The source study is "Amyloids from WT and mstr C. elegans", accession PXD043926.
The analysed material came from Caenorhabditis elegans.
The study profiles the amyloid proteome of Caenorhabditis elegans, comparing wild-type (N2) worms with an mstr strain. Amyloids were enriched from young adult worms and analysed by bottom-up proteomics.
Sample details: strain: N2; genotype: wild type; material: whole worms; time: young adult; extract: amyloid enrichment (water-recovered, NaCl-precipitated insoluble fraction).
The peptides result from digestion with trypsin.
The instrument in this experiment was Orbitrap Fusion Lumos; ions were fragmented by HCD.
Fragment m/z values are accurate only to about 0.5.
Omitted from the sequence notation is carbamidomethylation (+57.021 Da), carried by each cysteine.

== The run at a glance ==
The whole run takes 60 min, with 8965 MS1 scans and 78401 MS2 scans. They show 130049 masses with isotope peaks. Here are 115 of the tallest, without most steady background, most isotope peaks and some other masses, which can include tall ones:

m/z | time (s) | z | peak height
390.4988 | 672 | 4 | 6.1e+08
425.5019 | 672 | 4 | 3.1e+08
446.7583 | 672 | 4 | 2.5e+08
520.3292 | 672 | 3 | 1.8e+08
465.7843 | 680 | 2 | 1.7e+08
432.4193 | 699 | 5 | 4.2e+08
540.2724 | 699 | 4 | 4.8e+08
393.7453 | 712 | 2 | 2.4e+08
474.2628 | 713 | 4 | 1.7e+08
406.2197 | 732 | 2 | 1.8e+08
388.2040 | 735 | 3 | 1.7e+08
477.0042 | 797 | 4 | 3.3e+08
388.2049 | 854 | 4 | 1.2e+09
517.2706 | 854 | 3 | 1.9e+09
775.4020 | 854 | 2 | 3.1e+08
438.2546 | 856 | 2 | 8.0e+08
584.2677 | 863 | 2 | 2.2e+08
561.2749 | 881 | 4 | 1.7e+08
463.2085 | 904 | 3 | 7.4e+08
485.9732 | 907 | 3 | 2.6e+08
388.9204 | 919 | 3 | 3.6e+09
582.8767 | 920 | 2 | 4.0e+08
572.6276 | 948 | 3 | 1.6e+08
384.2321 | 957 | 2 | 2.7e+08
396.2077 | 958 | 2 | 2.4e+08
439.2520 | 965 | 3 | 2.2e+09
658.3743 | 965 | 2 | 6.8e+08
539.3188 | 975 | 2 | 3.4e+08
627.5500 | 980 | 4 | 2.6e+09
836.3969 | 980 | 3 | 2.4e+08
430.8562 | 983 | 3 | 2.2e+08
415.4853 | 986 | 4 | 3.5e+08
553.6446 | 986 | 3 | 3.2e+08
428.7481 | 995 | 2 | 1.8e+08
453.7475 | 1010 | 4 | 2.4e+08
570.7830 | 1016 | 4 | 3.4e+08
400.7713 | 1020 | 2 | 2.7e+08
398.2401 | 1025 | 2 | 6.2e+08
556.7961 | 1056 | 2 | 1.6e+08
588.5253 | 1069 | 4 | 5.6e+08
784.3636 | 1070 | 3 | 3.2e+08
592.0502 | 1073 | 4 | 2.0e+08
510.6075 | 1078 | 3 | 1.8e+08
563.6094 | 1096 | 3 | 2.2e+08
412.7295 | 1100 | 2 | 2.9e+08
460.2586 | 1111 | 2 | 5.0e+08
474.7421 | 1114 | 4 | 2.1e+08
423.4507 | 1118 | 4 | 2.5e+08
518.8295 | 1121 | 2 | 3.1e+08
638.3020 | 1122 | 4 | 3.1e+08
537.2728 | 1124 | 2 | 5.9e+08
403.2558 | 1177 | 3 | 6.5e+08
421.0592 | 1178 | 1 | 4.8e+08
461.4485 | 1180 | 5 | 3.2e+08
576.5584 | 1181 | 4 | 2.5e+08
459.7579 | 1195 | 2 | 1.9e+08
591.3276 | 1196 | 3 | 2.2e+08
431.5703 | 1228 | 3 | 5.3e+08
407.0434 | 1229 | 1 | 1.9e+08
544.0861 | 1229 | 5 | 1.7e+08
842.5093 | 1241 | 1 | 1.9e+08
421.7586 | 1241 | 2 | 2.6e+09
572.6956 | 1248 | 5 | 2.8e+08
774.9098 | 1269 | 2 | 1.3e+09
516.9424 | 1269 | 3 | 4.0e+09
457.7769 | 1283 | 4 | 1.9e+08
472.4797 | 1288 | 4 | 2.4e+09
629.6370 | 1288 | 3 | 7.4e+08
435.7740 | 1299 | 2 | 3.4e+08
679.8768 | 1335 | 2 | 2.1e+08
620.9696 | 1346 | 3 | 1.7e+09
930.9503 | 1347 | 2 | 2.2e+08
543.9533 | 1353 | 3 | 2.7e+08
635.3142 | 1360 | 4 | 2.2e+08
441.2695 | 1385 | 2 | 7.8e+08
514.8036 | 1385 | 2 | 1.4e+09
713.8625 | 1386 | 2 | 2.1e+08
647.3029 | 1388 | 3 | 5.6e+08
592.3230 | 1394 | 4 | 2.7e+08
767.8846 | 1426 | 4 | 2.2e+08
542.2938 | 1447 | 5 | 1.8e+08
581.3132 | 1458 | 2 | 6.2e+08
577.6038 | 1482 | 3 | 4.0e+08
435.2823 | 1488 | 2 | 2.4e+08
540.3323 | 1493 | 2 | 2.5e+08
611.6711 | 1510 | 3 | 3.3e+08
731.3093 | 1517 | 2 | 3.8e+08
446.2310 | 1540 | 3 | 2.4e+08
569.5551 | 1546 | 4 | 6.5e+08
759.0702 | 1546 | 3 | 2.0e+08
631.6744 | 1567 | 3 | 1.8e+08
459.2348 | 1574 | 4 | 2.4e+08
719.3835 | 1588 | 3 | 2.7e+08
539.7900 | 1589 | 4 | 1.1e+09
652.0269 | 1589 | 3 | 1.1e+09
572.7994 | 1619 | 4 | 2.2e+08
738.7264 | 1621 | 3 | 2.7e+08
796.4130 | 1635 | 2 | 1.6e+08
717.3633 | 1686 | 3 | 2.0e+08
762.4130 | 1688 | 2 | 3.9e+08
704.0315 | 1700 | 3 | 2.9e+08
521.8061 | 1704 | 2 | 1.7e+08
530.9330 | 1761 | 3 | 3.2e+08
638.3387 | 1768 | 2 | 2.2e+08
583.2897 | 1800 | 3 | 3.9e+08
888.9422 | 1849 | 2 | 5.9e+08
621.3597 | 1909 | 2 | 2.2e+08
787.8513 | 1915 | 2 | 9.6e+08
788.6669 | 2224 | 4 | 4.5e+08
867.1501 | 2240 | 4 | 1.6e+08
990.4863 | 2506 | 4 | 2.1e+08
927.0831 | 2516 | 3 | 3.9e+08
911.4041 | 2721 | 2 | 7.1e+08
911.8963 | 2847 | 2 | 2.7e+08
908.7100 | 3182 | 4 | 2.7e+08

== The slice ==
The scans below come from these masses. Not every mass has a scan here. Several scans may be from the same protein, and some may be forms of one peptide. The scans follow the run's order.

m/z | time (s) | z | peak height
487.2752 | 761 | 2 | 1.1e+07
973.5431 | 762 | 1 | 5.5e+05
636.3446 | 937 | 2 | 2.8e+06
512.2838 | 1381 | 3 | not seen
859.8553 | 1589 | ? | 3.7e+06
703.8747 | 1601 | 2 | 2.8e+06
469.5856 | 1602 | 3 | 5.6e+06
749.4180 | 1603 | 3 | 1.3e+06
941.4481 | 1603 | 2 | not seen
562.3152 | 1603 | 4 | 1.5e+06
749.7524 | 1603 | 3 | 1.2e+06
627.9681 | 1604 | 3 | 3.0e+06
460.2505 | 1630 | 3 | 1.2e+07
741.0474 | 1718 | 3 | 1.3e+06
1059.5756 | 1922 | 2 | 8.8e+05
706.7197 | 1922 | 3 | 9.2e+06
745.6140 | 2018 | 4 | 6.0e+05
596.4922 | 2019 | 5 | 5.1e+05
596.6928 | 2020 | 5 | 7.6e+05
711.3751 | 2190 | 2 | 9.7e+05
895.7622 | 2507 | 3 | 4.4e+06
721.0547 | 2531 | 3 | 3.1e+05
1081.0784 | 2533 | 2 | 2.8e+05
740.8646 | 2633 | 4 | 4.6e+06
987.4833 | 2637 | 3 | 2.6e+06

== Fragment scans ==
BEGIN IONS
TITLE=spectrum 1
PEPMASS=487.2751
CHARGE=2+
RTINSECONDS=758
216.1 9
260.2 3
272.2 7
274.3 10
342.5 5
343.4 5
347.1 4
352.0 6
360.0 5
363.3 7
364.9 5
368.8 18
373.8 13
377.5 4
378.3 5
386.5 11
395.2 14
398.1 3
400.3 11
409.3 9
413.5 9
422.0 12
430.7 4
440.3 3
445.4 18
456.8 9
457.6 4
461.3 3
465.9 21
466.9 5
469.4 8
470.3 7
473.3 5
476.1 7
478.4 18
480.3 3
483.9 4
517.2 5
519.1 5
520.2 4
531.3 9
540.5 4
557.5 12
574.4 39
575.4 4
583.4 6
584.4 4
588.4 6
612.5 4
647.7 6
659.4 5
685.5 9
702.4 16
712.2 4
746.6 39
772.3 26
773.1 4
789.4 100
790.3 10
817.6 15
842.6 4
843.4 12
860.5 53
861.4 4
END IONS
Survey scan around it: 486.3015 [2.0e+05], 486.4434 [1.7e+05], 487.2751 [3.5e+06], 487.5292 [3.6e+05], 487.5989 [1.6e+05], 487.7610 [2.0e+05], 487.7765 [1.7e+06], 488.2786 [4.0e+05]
Peptide: IASQEK[Carbamyl]VR
Conf.: 0.90
Peaks accounted for: b3 at 272.2; y2 at 274.3; y6^2+ at 395.2; b4 at 400.3; y3 at 445.4; precursor-18^2+ at 478.4; y4 at 574.4; y4 iso1 at 575.4; y5 at 702.4; y6 at 789.4; y6 iso1 at 790.3; y7-18 at 842.6; y7 at 860.5; y7 iso1 at 861.4

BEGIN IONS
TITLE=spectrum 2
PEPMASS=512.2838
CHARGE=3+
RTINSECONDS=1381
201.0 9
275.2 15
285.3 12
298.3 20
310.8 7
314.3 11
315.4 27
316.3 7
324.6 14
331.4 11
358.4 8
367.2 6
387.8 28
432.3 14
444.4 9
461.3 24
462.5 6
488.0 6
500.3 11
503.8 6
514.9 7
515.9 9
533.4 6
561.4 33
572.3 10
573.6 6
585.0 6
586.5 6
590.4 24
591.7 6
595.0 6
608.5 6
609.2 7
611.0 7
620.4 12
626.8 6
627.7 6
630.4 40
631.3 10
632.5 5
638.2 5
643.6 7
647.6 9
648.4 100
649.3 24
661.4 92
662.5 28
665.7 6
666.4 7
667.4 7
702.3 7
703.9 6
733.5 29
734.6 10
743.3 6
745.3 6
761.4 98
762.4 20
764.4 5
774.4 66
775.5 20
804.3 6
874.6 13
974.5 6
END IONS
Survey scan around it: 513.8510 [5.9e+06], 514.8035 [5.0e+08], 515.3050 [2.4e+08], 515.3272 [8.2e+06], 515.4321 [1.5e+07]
Peptide: RQFESIIAEWKK
Conf.: 0.99
Peaks accounted for: y2 at 275.2; b2 at 285.3; b5^2+ at 324.6; y5^2+ at 331.4; y6^2+ at 387.8; b3 at 432.3; y7^2+ at 444.4; y3 at 461.3; y8^2+ at 488.0; b4 at 561.4; y4-18 at 572.3; y4 at 590.4; a5 at 620.4; b5-18 or b10^2+ at 630.4; b5 at 648.4; b5 iso1 at 649.3; y5 at 661.4; y5 iso1 at 662.5; b6 at 761.4; b6 iso1 at 762.4; y6 at 774.4; y6 iso1 at 775.5; b7 at 874.6; y8 at 974.5

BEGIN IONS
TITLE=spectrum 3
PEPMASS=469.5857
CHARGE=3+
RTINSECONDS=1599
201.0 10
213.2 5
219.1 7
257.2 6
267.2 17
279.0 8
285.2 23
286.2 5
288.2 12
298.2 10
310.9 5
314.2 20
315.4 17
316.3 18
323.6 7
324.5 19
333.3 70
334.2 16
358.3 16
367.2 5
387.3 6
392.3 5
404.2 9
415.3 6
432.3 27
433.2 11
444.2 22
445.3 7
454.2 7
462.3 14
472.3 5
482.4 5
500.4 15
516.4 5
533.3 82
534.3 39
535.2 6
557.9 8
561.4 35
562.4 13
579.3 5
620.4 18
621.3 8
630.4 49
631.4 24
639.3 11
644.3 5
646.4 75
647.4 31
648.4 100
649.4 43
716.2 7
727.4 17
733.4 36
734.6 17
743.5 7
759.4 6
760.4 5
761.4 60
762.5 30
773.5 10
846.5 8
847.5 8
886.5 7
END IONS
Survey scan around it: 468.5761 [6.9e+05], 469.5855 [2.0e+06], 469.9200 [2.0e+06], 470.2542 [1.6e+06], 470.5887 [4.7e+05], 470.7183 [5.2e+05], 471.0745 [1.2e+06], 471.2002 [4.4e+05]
Compared with scan 2, the neutral mass is about 128.09 Da lighter. The peaks in common include scan 2's b2, b3, b4, b5 and b6. Moved by the same mass: that scan's y3 to 333.3 (y2 here), y4 to 462.3 (y3 here), y5 to 533.3 (y4 here), y6 to 646.4 (y5 here), y8 to 846.5 (y7 here).
Peptide: RQFESIIAEWK
Conf.: 0.99
Peaks accounted for: a2 at 257.2; b2-18 or y4^2+ at 267.2; b2 at 285.2; y2 at 333.3; a3 at 404.2; b3 at 432.3; b3 iso1 at 433.2; y3-18 at 444.2; y3 at 462.3; y4-17 at 516.4; y4 at 533.3; y4 iso1 at 534.3; b4 at 561.4; b4 iso1 at 562.4; b5-18 or b10^2+ at 630.4; y5 at 646.4; y5 iso1 at 647.4; b5 at 648.4; b5 iso1 at 649.4; b6-18 at 743.5; y6 at 759.4; b6 at 761.4; b6 iso1 at 762.5; y7 at 846.5

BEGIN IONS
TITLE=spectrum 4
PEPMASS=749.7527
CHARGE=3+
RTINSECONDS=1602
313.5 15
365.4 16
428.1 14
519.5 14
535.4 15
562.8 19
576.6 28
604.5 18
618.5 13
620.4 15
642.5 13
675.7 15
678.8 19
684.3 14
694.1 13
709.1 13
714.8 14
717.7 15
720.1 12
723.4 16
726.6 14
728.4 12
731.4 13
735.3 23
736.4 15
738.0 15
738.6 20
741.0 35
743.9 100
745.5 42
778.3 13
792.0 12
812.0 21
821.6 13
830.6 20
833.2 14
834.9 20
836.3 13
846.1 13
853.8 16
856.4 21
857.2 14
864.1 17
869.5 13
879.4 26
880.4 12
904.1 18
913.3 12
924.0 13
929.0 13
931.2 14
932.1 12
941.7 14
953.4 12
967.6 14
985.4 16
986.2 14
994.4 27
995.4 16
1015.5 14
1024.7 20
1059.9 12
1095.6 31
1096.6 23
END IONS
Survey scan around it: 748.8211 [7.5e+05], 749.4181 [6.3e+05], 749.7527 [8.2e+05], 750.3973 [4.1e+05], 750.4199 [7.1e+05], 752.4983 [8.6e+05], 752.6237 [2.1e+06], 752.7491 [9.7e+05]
Peptide: KALQLKVQELTDTNEGLFAK via the M+1 peak
Conf.: 0.99
Peaks accounted for: y3 at 365.4; y5 at 535.4; b10^2+ at 576.6; b13^2+ at 735.3; y7 at 778.3; b14^2+ at 792.0; b15^2+ at 856.4; y8 at 879.4; y8 iso1 at 880.4; b17^2+ at 941.7; y17^2+ at 967.6; y9 at 994.4; y9 iso1 at 995.4; y19^2+ at 1059.9; y10 at 1095.6; y10 iso1 at 1096.6

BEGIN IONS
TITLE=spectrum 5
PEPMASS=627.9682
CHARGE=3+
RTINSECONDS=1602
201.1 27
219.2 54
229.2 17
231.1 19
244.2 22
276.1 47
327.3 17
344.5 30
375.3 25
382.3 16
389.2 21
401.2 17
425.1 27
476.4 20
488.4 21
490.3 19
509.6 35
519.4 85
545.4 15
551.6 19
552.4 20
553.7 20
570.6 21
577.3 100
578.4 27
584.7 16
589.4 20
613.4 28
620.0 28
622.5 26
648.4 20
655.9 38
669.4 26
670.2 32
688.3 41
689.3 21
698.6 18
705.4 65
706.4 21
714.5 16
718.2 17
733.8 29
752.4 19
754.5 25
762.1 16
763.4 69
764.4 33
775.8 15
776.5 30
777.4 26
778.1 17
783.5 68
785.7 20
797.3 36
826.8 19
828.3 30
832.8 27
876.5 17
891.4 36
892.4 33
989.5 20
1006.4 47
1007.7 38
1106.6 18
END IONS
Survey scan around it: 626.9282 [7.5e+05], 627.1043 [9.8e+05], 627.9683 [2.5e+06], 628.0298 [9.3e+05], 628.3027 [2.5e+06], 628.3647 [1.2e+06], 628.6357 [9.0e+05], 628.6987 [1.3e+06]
Peptide: FKLMQDLDDAQSDVEK
Conf.: 0.99
Peaks accounted for: y2 or b2 at 276.1; y3 at 375.3; b6^2+ at 382.3; b3 at 389.2; y4 at 490.3; b9^2+ at 553.7; y5 at 577.3; y5 iso1 at 578.4; b10^2+ at 589.4; b5 at 648.4; y6 at 705.4; y6 iso1 at 706.4; b13^2+ at 754.5; b6 at 763.4; b6 iso1 at 764.4; y7 at 776.5; b7 at 876.5; y8 at 891.4; y9 at 1006.4; b9 at 1106.6

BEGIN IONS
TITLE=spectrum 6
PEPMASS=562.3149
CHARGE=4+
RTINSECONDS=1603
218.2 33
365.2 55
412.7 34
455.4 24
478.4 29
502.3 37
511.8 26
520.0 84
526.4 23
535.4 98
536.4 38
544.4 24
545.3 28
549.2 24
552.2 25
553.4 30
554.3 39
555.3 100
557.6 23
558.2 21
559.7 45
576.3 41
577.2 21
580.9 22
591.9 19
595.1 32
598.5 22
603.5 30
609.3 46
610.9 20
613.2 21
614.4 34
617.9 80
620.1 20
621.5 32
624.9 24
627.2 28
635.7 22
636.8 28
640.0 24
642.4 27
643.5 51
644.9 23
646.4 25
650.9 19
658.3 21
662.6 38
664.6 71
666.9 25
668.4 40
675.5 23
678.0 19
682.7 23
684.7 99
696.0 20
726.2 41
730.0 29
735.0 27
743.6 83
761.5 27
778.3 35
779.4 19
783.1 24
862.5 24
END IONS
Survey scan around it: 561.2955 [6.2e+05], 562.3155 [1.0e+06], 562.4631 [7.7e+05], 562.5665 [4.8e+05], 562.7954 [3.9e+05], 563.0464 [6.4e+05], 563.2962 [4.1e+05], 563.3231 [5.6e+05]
Peptide: KALQLKVQELTDTNEGLFAK
Conf.: 0.99
Peaks accounted for: y2 at 218.2; y3 at 365.2; b8^2+ at 455.4; y4 at 478.4; b9^2+ at 520.0; y5 at 535.4; y5 iso1 at 536.4; b5 at 554.3; b10^2+ at 576.3; b11^2+ at 627.2; y6-18 at 646.4; y6 at 664.6; b12^2+ at 684.7; b13^2+ at 735.0; y7-17 at 761.5; y7 at 778.3; y7 iso1 at 779.4; y14^2+ or b14-18^2+ at 783.1; y8-17 at 862.5

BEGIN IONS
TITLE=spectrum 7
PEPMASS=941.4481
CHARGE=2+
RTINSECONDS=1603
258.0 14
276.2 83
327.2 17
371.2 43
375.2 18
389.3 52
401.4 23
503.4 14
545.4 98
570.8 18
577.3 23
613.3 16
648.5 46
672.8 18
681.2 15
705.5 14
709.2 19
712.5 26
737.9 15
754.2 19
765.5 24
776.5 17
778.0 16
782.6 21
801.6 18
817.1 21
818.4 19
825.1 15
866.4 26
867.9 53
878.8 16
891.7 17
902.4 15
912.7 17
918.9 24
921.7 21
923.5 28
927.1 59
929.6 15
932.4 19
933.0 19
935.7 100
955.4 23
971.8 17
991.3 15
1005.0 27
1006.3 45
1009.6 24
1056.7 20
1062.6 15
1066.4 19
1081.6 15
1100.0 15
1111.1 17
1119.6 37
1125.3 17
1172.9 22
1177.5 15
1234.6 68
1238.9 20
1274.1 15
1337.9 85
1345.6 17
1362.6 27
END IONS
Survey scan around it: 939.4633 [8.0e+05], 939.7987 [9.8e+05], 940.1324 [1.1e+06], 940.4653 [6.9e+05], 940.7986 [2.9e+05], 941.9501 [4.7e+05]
Same neutral mass as scan 5, in a different charge state and at about the same time. The peaks in common include that scan's b3, b5, y3, y5, y6, y7 and y9.
Peptide: FKLMQDLDDAQSDVEK
Conf.: 0.99
Peaks accounted for: y2 or b2 at 276.2; b3-18 at 371.2; y3 at 375.2; b3 at 389.3; b4-17 at 503.4; y5 at 577.3; b5 at 648.5; y6 at 705.5; y7 at 776.5; y15^2+ at 867.9; precursor-18^2+ at 932.4; y9 at 1006.3; y10 at 1119.6; b10 at 1177.5; y11 at 1234.6; y12-17 at 1345.6; y12 at 1362.6

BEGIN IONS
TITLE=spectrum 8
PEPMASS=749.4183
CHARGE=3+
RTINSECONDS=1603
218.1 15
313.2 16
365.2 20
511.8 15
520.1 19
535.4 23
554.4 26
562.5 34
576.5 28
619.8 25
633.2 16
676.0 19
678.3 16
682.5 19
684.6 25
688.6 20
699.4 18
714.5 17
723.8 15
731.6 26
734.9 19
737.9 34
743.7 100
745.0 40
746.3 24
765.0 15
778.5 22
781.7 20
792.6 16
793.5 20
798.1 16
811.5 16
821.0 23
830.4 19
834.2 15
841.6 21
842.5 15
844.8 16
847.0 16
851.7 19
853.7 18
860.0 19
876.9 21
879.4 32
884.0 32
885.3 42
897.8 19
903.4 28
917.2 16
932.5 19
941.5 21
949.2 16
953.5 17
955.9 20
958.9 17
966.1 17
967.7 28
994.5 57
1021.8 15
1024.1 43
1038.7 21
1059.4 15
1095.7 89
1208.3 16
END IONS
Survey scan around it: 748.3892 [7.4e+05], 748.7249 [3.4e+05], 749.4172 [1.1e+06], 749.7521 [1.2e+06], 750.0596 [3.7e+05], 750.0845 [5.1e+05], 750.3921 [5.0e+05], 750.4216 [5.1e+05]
The same neutral mass as scan 6, at another charge and at about the same time. The peaks in common include that scan's b9^2+, b10^2+, b12^2+, b13^2+, y2, y3, y5 and y7.
Peptide: KALQLKVQELTDTNEGLFAK
Conf.: 0.99
Peaks accounted for: y2 at 218.1; b3 at 313.2; y3 at 365.2; b9^2+ at 520.1; y5 at 535.4; b5 at 554.4; b10^2+ at 576.5; b6 at 682.5; b12^2+ at 684.6; b13^2+ at 734.9; precursor-18^3+ at 743.7; y7 at 778.5; b7 at 781.7; y15^2+ at 847.0; y8 at 879.4; b16^2+ at 885.3; y16^2+ at 903.4; b17^2+ at 941.5; y17^2+ at 967.7; y9 at 994.5; y18^2+ at 1024.1; b9 at 1038.7; y10 at 1095.7

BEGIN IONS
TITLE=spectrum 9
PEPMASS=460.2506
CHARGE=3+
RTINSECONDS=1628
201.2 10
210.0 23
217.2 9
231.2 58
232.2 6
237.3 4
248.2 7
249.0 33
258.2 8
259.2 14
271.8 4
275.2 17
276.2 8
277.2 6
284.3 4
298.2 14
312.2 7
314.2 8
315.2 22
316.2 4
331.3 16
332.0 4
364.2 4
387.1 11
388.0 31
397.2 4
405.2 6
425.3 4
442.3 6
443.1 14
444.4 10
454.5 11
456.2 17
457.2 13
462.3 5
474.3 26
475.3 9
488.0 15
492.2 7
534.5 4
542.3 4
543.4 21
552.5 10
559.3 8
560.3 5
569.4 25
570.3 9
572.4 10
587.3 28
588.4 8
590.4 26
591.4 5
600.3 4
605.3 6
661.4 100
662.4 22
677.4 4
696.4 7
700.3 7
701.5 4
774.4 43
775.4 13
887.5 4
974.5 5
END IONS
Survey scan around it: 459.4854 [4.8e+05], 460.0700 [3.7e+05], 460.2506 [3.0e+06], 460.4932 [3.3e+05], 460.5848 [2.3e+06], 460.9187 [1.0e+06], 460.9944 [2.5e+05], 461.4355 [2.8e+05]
Compared with scan 2, this peptide measures about 156.10 Da lighter. Shared peaks include scan 2's y2, y4, y5, y5^2+, y6, y6^2+, y8 and y8^2+. Moved by the same mass: that scan's b4 to 405.2 (b3 here), b5 to 492.2 (b4 here), b6 to 605.3 (b5 here).
Peptide: QFESIIAEWKK
Conf.: 0.99
Peaks accounted for: y3^2+ at 231.2; a2 at 248.2; y2-17 or b2-18 at 258.2; b2-17 or y6^3+ at 259.2; y2 at 275.2; y5^2+ at 331.3; b3-18 at 387.1; y6^2+ at 388.0; b3 at 405.2; precursor-18^3+ at 454.5; b4-18 at 474.3; b4-18 iso1 at 475.3; y8^2+ at 488.0; b4 at 492.2; y9^2+ at 552.5; y4-18 at 572.4; b5-18 at 587.3; b5-18 iso1 at 588.4; y4 at 590.4; y4 iso1 at 591.4; b5 at 605.3; y5 at 661.4; y5 iso1 at 662.4; y6 at 774.4; y6 iso1 at 775.4; y7 at 887.5; y8 at 974.5

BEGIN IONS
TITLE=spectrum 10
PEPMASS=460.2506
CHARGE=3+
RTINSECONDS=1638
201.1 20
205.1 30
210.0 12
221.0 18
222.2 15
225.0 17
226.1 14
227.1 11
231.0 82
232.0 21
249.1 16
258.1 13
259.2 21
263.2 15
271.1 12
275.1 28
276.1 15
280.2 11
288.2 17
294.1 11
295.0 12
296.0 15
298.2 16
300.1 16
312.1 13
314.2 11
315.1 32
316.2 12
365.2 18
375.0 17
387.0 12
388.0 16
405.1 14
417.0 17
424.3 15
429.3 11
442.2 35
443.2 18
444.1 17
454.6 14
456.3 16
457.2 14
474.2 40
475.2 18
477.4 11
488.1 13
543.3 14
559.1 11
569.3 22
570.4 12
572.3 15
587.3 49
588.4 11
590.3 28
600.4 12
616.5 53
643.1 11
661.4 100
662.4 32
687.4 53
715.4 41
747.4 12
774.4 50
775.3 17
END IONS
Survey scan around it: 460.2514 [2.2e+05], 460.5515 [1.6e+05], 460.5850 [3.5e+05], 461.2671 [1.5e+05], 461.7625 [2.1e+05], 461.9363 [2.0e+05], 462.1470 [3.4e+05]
Same precursor as scan 9 and at about the same time. Recurring here: that scan's b3, y2, y3^2+, y4, y5 and y6.
Peptide: QFESIIAEWKK
Conf.: 0.99
Peaks accounted for: y3^2+ at 231.0; b2-18 or y2-17 at 258.1; y2 at 275.1; b3 at 405.1; b4-18 at 474.2; y4 at 590.3; y5 at 661.4; y5 iso1 at 662.4; y6 at 774.4; y6 iso1 at 775.3

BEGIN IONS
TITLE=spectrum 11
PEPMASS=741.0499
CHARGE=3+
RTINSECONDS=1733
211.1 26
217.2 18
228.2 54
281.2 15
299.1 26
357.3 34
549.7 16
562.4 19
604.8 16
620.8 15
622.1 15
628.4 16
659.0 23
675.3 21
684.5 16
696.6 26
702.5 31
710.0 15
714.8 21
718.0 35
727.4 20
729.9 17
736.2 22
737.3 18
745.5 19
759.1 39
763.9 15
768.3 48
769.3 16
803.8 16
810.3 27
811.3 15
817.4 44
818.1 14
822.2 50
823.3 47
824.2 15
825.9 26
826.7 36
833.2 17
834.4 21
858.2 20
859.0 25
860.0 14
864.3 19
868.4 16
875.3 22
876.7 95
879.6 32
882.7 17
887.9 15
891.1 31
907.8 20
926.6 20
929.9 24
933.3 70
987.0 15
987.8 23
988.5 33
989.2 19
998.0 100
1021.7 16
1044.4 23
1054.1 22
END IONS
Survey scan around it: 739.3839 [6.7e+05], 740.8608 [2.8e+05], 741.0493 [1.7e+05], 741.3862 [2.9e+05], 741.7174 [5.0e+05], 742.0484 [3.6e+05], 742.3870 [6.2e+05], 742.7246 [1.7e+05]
Peptide: VQELTDTNEGLFAKIASQEK
Conf.: 0.98
Peaks accounted for: b2-17 at 211.1; b2 at 228.2; b3 at 357.3; y5 at 562.4; y6 at 675.3; b13^2+ at 710.0; y13^2+ at 718.0; y14^2+ at 768.3; y15^2+ at 825.9; y16^2+ at 876.7; y17^2+ at 933.3; y18^2+ at 998.0; y9 at 1021.7

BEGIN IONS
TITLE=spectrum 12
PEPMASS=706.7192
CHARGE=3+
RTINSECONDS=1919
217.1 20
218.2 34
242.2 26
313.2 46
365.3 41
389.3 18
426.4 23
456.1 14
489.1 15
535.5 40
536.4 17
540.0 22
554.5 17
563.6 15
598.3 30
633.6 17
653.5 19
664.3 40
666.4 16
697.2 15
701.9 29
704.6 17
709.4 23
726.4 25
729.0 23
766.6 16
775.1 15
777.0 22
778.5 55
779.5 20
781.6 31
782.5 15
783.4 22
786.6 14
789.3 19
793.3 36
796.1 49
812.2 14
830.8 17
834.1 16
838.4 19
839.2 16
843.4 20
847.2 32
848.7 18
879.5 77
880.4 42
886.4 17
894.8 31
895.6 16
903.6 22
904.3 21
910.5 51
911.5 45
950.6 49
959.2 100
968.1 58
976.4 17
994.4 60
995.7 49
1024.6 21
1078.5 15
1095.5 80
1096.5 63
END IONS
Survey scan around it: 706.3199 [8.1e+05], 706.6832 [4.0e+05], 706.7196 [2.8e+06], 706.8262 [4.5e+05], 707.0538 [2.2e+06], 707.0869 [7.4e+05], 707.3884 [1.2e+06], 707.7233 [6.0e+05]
Relative to scan 6, the neutral mass is about 128.09 Da lighter. Recurring here: scan 6's y2, y3, y5, y6 and y7. Moved by the same mass, divided by the ion's charge: scan 6's b5 to 426.4 (b4 here), b9^2+ to 456.1 (b8^2+ here).
Peptide: ALQLKVQELTDTNEGLFAK
Conf.: 0.99
Peaks accounted for: y2 at 218.2; b3 at 313.2; y3 at 365.3; b4 at 426.4; b8^2+ at 456.1; y5 at 535.5; b5 at 554.5; b6 at 653.5; y6 at 664.3; y7 at 778.5; y7 iso1 at 779.5; b7 at 781.6; b7 iso1 at 782.5; y15^2+ at 847.2; y8 at 879.5; y8 iso1 at 880.4; y16^2+ at 903.6; b8 at 910.5; y9 at 994.4; y10 at 1095.5; y10 iso1 at 1096.5

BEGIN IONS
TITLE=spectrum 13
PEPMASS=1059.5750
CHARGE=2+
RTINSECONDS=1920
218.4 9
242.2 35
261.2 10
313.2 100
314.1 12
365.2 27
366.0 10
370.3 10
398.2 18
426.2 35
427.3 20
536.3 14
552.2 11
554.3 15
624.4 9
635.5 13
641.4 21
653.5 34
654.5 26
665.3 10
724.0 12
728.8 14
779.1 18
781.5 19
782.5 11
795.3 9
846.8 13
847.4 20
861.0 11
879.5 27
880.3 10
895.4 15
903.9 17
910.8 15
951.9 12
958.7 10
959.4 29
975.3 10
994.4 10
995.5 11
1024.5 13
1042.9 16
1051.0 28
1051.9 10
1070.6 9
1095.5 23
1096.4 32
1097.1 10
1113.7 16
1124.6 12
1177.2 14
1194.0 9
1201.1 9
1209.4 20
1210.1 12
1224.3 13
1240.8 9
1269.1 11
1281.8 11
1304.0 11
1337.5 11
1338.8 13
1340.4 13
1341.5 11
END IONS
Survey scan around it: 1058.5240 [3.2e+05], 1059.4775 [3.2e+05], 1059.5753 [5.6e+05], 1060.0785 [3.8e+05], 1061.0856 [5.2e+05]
Same neutral mass as scan 12, at another charge and at about the same time. The peaks in common include that scan's b4, b5, b6, b7, y3, y8, y9 and y10.
Peptide: ALQLKVQELTDTNEGLFAK
Conf.: 0.99
Peaks accounted for: b3 at 313.2; y3 at 365.2; a4 at 398.2; b4 at 426.2; b5-18 at 536.3; b5 at 554.3; b6-18 at 635.5; b6 at 653.5; b7 at 781.5; b7 iso1 at 782.5; y8 at 879.5; y8 iso1 at 880.3; y9 at 994.4; y10 at 1095.5; b10 at 1124.6; y12 at 1337.5

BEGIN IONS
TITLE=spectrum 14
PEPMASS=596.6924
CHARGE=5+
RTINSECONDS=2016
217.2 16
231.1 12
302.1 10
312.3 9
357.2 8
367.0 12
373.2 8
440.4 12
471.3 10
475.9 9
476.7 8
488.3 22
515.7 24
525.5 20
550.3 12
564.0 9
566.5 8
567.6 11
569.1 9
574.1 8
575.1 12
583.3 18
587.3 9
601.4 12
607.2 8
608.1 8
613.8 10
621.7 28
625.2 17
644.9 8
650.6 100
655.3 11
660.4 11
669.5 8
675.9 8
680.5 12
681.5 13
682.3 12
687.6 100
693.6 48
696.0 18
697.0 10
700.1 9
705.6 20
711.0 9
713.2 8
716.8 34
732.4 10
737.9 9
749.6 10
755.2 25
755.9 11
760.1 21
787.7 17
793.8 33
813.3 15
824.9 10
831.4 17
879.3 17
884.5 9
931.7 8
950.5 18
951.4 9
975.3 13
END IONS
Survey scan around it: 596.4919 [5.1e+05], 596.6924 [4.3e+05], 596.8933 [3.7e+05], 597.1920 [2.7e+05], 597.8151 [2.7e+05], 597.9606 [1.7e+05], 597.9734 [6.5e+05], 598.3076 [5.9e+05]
Peptide: LMQDLDDAQSDVEKAAAQVAFYEKHR via the M+1 peak
Conf.: 0.99
Peaks accounted for: a2 at 217.2; y2 at 312.3; b3 at 373.2; y3 at 440.4; b4-17 at 471.3; y7^2+ at 475.9; b4 at 488.3; y8^2+ at 525.5; b5-18 or y15^3+ at 583.3; b5 at 601.4; y17^3+ at 650.6; y11^2+ at 660.4; y19^3+ at 716.8; y5 at 732.4; y13^2+ at 760.1; y21^3+ at 793.8; b7 at 831.4; y16^2+ at 931.7; y7 at 950.5; y7 iso1 at 951.4; y17^2+ at 975.3

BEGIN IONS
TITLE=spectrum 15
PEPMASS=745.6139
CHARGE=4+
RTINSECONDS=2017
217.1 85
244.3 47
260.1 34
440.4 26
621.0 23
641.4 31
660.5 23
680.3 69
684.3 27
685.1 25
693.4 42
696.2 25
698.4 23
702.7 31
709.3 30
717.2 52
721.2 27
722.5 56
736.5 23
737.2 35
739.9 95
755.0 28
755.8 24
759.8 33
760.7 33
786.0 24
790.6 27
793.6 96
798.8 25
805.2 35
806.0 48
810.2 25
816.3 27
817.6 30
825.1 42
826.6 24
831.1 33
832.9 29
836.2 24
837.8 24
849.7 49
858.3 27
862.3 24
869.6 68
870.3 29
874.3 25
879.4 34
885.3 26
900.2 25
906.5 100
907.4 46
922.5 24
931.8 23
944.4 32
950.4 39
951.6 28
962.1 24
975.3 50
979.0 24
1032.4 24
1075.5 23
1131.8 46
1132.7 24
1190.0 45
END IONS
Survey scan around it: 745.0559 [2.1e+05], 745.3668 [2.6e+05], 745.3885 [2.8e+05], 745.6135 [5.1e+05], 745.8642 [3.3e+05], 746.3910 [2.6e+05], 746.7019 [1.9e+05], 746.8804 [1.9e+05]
Peptide: LMQDLDDAQSDVEKAAAQVAFYEKHR via the M+1 peak
Conf.: 0.98
Peaks accounted for: a2 at 217.1; y3 or y6^2+ at 440.4; y11^2+ at 660.5; y18^3+ at 693.4; y13^2+ at 759.8; b14-18^2+ at 786.0; y21^3+ at 793.6; y6-17 at 862.3; y23^3+ at 869.6; y15^2+ or a8 at 874.3; y6 at 879.4; b8-17 at 885.3; y16-18^2+ at 922.5; y16^2+ at 931.8; y7 at 950.4; y7 iso1 at 951.6; y17^2+ at 975.3; y8-17 at 1032.4; y20^2+ at 1131.8; y21^2+ at 1190.0

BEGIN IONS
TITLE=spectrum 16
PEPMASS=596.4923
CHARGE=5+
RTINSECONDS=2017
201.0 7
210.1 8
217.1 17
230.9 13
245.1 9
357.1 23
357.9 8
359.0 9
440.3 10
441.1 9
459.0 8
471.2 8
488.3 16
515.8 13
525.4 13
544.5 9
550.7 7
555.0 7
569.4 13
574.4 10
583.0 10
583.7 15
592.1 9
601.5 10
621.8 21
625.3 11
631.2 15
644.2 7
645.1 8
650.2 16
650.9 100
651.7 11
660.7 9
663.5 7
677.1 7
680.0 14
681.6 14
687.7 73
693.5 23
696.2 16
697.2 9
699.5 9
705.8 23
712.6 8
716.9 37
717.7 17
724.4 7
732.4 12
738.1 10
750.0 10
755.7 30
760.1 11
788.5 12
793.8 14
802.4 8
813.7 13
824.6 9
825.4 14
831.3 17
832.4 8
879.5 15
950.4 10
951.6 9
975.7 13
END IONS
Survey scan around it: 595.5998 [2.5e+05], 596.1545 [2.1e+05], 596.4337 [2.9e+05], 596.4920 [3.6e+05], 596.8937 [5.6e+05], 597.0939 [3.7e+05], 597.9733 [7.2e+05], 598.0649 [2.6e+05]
Peptide: LMQDLDDAQSDVEKAAAQVAFYEKHR
Conf.: 0.99
Peaks accounted for: a2 at 217.1; b2 at 245.1; y3 at 440.3; b4-17 at 471.2; b4 at 488.3; y4 at 569.4; y19^3+ at 716.9; y5 at 732.4; y13^2+ at 760.1; y14^2+ at 824.6; b7 at 831.3; b7 iso1 at 832.4; y6 at 879.5; y7 at 950.4

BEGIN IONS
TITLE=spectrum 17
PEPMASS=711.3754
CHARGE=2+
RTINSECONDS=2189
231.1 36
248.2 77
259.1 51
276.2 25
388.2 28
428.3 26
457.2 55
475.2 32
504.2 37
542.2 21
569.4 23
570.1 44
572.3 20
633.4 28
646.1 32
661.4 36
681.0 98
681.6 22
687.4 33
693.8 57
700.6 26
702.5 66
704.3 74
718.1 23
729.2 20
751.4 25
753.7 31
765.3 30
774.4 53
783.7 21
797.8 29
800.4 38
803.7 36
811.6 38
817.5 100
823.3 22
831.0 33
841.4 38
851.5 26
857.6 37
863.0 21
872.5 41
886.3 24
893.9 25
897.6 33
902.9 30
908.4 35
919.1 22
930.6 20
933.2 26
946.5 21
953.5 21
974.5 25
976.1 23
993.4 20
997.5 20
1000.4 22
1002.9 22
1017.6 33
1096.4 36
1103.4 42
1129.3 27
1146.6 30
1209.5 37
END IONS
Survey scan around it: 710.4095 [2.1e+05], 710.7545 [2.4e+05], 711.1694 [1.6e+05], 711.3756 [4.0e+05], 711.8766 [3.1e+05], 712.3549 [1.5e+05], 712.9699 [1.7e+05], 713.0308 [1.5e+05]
Against scan 9, the neutral mass is about 43.01 Da heavier. Shifted by that mass: scan 9's y4 to 633.4, y5 to 704.3, y6 to 817.5, y7 to 930.6, y8 to 1017.6.
Peptide: QFESIIAEWK[Carbamyl]K
Conf.: 0.75
Other candidates: QFESIIAEWKK[Carbamyl] (0.05); something unlisted (0.20)
Same sequence; the site is what is uncertain.
Fragments explained for the leading candidate: a2 at 248.2; b2-17 at 259.1; b2 at 276.2; b3-17 at 388.2; b4-17 at 475.2; y3 at 504.2; y4 at 633.4; precursor-18^2+ at 702.5; y5 at 704.3; y6 at 817.5; y7 at 930.6; y8 at 1017.6; y9 at 1146.6

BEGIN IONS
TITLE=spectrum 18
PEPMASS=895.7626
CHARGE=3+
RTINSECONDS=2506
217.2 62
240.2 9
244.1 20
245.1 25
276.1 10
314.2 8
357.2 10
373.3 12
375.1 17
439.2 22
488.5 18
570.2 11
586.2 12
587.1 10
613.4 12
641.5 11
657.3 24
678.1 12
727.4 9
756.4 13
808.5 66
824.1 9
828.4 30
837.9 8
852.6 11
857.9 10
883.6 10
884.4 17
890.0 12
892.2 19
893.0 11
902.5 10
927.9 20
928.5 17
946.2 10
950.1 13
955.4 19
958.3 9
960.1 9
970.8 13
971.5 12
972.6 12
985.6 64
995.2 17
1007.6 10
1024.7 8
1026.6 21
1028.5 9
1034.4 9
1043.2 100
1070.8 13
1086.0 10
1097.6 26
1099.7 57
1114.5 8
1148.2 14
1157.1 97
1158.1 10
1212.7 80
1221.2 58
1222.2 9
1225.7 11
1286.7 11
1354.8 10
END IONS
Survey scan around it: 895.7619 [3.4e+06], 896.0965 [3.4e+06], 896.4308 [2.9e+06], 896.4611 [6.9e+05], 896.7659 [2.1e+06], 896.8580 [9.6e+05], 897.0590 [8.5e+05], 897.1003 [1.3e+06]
Compared with scan 16, the neutral mass is about 293.16 Da lighter. Recurring here: scan 16's b2. Shifted by that mass, divided by the ion's charge: scan 16's y4 to 276.1 (y2 here), y5 to 439.2 (y3 here), y6 to 586.2 (y4 here), y7 to 657.3 (y5 here), y14^2+ to 678.1 (y12^2+ here).
Peptide: LMQDLDDAQSDVEKAAAQVAFYEK
Conf.: 0.99
Peaks accounted for: a2 at 217.2; b2 at 245.1; y2 at 276.1; b3 at 373.3; y3 at 439.2; y4 at 586.2; y5 at 657.3; y12^2+ at 678.1; y13^2+ at 727.4; y6 at 756.4; y15^2+ at 828.4; y16-18^2+ at 883.6; y7 at 884.4; precursor-18^3+ at 890.0; b8 at 902.5; y17^2+ at 927.9; y8 at 955.4; y18^2+ at 985.6; y9 at 1026.6; y19^2+ at 1043.2; y10 at 1097.6; y20^2+ at 1099.7; y21-18^2+ at 1148.2; y21^2+ at 1157.1; y22^2+ at 1221.2; y11 at 1225.7; y23^2+ at 1286.7; y12 at 1354.8

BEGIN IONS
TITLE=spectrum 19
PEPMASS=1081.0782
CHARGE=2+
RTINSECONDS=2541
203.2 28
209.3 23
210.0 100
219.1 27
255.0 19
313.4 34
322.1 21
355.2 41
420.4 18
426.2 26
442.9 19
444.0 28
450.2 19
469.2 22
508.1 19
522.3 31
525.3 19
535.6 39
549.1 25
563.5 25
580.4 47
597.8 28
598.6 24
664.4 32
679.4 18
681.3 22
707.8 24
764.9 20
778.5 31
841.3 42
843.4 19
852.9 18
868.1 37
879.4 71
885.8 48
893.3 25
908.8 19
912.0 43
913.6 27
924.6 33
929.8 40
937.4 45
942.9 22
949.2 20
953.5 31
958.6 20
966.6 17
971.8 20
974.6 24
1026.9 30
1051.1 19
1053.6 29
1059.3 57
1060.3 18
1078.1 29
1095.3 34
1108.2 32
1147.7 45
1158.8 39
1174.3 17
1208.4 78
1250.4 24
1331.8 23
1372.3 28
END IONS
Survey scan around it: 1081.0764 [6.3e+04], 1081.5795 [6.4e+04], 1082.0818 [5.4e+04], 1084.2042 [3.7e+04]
Compared with scan 12, this peptide measures about 43.01 Da heavier. Shared peaks include that scan's b3, b4, y6, y7, y8 and y10. Moved by the same mass: that scan's b8 to 953.5.
Peptide: ALQLK[Carbamyl]VQELTDTNEGLFAK
Conf.: 0.90
Peaks accounted for: b3 at 313.4; b4 at 426.2; b5-17 at 580.4; y6 at 664.4; b6-17 at 679.4; y7 at 778.5; y8 at 879.4; b8 at 953.5; y10 at 1095.3; y11 at 1208.4

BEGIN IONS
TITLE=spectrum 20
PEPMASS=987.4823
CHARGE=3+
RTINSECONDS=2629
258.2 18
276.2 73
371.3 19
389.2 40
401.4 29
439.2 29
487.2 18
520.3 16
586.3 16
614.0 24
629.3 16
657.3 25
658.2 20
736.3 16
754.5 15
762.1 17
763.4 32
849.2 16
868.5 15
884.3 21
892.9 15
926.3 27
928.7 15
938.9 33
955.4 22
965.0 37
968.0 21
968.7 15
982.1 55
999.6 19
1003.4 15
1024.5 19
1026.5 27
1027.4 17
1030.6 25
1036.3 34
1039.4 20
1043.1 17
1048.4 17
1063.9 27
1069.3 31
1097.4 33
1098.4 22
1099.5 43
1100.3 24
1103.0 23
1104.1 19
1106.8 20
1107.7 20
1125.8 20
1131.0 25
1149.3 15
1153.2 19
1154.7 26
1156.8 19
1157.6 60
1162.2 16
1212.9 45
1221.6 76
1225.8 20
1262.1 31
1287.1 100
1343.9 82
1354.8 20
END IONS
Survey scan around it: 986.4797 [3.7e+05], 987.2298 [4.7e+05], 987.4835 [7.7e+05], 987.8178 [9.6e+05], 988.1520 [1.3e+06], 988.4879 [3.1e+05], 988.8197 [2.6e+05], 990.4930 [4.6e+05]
Compared with scan 18, this peptide measures about 275.16 Da heavier. Shared peaks include scan 18's y7, y8, y9, y10, y11, y12, y19^2+ and y20^2+. Shifted by that mass: that scan's b2 to 520.3 (b4 here).
Peptide: FKLMQDLDDAQSDVEKAAAQVAFYEK
Conf.: 0.99
Peaks accounted for: b2-18 or y2-18 at 258.2; b2 or y2 at 276.2; b3-18 at 371.3; b3 at 389.2; y3 at 439.2; b4 at 520.3; y4 at 586.3; y5 at 657.3; b13^2+ at 754.5; b6 at 763.4; b15^2+ at 868.5; y7 at 884.3; y16^2+ at 892.9; y8 at 955.4; b17^2+ at 968.0; b18^2+ at 1003.4; y9 at 1026.5; y9 iso1 at 1027.4; b19^2+ at 1039.4; y19^2+ at 1043.1; y10 at 1097.4; y10 iso1 at 1098.4; y20^2+ at 1099.5; b20^2+ at 1103.0; y11 at 1225.8; b23^2+ at 1262.1; y12 at 1354.8

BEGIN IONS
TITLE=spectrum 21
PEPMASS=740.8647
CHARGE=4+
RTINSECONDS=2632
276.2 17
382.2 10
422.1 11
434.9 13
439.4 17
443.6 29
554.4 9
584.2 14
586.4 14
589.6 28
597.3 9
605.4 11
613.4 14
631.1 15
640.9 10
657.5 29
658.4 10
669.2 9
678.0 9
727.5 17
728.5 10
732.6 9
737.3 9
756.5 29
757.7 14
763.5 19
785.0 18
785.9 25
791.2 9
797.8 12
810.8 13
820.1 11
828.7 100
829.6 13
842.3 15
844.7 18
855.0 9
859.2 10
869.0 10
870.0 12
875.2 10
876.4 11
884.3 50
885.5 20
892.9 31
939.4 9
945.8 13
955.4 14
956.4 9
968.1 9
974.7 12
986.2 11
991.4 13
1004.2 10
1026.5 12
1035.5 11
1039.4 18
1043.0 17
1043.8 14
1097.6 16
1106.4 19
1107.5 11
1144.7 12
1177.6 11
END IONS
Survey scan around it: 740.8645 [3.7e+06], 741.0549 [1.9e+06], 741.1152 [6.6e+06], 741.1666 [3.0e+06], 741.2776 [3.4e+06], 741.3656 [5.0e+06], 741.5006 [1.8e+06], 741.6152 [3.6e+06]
Same neutral mass as scan 20, at another charge and at about the same time. Recurring here: scan 20's y3, y4, y7, y8, y9, y10, y16^2+ and y19^2+.
Peptide: FKLMQDLDDAQSDVEKAAAQVAFYEK
Conf.: 0.99
Peaks accounted for: y2 or b2 at 276.2; b6^2+ at 382.2; y3 at 439.4; y4 at 586.4; y5 or y18^3+ at 657.5; y12^2+ at 678.0; y13^2+ at 727.5; y6 at 756.5; b6 at 763.5; y14^2+ at 785.0; y15^2+ at 828.7; b7 at 876.4; y7 at 884.3; y16^2+ at 892.9; y8 at 955.4; y8 iso1 at 956.4; b17^2+ at 968.1; b8 at 991.4; y9 at 1026.5; y19^2+ at 1043.0; y10 at 1097.6; b9 at 1106.4; b9 iso1 at 1107.5; b10 at 1177.6

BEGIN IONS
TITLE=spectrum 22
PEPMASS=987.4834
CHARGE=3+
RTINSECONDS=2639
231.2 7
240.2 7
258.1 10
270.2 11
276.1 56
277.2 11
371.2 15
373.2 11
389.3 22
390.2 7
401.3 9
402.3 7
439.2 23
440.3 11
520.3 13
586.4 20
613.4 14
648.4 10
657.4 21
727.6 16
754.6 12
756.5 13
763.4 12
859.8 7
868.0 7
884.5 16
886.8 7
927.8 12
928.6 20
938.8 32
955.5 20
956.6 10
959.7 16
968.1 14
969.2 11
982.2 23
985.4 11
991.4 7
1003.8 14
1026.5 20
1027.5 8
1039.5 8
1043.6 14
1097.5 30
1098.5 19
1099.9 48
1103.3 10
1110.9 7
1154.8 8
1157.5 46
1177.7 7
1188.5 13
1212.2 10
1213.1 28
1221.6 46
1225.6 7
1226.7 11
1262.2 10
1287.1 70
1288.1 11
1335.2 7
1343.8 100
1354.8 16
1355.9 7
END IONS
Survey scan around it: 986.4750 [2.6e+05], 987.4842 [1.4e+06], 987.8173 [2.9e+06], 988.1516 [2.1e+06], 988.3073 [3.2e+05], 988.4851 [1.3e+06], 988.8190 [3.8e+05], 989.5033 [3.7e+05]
Same neutral mass as scan 21, in a different charge state and at about the same time. Shared peaks include scan 21's y3, y4, y6, y7, y8, y9, y10 and y13^2+.
Peptide: FKLMQDLDDAQSDVEKAAAQVAFYEK
Conf.: 0.99
Peaks accounted for: b2-18 or y2-18 at 258.1; y2 at 276.1; b3-18 at 371.2; b3 at 389.3; b3 iso1 at 390.2; y3 at 439.2; b4 at 520.3; y4 at 586.4; b5 at 648.4; y5 at 657.4; y13^2+ at 727.6; b13^2+ at 754.6; y6 at 756.5; b6 at 763.4; y7 at 884.5; y25^3+ or b25^3+ at 938.8; y8 at 955.5; y8 iso1 at 956.6; b17^2+ at 968.1; y18^2+ at 985.4; b18^2+ at 1003.8; y9 at 1026.5; y9 iso1 at 1027.5; y10 at 1097.5; y10 iso1 at 1098.5; y20^2+ at 1099.9; b20^2+ at 1103.3; y21^2+ at 1157.5; b10 at 1177.7; b22^2+ at 1188.5; y22-18^2+ at 1212.2; y22^2+ at 1221.6; y11 at 1225.6; y23^2+ at 1287.1; y12 at 1354.8; y12 iso1 at 1355.9

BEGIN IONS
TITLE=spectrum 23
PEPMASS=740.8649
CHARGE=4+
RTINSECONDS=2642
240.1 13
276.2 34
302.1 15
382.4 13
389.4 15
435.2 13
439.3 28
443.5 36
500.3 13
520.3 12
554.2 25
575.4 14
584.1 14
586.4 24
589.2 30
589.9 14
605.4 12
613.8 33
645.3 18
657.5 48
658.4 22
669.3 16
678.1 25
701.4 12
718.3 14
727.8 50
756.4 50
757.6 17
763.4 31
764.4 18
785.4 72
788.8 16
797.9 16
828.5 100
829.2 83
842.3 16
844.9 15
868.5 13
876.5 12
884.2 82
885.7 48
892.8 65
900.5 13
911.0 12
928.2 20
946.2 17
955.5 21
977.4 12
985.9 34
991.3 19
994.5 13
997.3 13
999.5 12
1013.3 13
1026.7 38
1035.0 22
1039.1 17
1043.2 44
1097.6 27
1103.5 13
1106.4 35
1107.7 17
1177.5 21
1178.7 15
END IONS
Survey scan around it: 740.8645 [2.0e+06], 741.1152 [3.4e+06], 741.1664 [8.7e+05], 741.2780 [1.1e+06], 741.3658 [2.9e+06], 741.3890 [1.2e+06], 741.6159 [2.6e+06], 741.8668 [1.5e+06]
Same precursor as scan 21 and at about the same time. Recurring here: scan 21's y8, y9, y10, y12^2+, y13^2+, y15^2+, y16^2+ and y19^2+.
Peptide: FKLMQDLDDAQSDVEKAAAQVAFYEK
Conf.: 0.99
Peaks accounted for: y2 or b2 at 276.2; b6^2+ at 382.4; b3 at 389.4; y3 at 439.3; b4 at 520.3; y4 at 586.4; y5 or y18^3+ at 657.5; y12^2+ at 678.1; y13^2+ at 727.8; y6 at 756.4; y6 iso1 at 757.6; b6 at 763.4; b6 iso1 at 764.4; y15^2+ at 828.5; b15^2+ at 868.5; b7 at 876.5; y16^2+ at 892.8; y17^2+ at 928.2; y8 at 955.5; y18^2+ at 985.9; b8 at 991.3; b18-18^2+ at 994.5; y9 at 1026.7; b19^2+ at 1039.1; y19^2+ at 1043.2; y10 at 1097.6; b20^2+ at 1103.5; b9 at 1106.4; b10 at 1177.5; b10 iso1 at 1178.7

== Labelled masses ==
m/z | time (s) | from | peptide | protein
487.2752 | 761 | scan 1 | IASQEK[Carbamyl]VR | myo-3
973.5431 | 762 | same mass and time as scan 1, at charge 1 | IASQEK[Carbamyl]VR | myo-3
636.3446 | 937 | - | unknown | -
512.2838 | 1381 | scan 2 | RQFESIIAEWKK | myo-3
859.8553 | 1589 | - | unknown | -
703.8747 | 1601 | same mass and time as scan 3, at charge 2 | RQFESIIAEWK | myo-3
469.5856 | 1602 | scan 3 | RQFESIIAEWK | myo-3
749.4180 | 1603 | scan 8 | KALQLKVQELTDTNEGLFAK | myo-3
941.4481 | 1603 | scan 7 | FKLMQDLDDAQSDVEK | myo-3
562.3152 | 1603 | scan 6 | KALQLKVQELTDTNEGLFAK | myo-3
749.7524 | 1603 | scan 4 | KALQLKVQELTDTNEGLFAK via the M+1 peak | myo-3
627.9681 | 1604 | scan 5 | FKLMQDLDDAQSDVEK | myo-3
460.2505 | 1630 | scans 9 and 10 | QFESIIAEWKK | myo-3
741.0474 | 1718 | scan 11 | VQELTDTNEGLFAKIASQEK | myo-3
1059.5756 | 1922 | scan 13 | ALQLKVQELTDTNEGLFAK | myo-3
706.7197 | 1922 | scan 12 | ALQLKVQELTDTNEGLFAK | myo-3
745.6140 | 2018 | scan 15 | LMQDLDDAQSDVEKAAAQVAFYEKHR via the M+1 peak | myo-3
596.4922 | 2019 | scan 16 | LMQDLDDAQSDVEKAAAQVAFYEKHR | myo-3
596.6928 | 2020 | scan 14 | LMQDLDDAQSDVEKAAAQVAFYEKHR via the M+1 peak | myo-3
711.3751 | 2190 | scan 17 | QFESIIAEWK[Carbamyl]K (site uncertain) | myo-3
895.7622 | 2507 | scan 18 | LMQDLDDAQSDVEKAAAQVAFYEK | myo-3
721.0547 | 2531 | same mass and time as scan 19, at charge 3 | ALQLK[Carbamyl]VQELTDTNEGLFAK | myo-3
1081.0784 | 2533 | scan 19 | ALQLK[Carbamyl]VQELTDTNEGLFAK | myo-3
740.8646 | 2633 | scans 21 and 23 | FKLMQDLDDAQSDVEKAAAQVAFYEK | myo-3
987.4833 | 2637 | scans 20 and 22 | FKLMQDLDDAQSDVEKAAAQVAFYEK | myo-3

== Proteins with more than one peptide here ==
- Scans 1, 2, 3, 4, 5, 6, 7, 8, 9, 10, 11, 12, 13, 14, 15, 16, 17, 18, 19, 20, 21, 22 and 23: 11 peptides of Myosin-3 (myo-3, P12844). These scans cover residues 1404-1471 of its 1969 residues.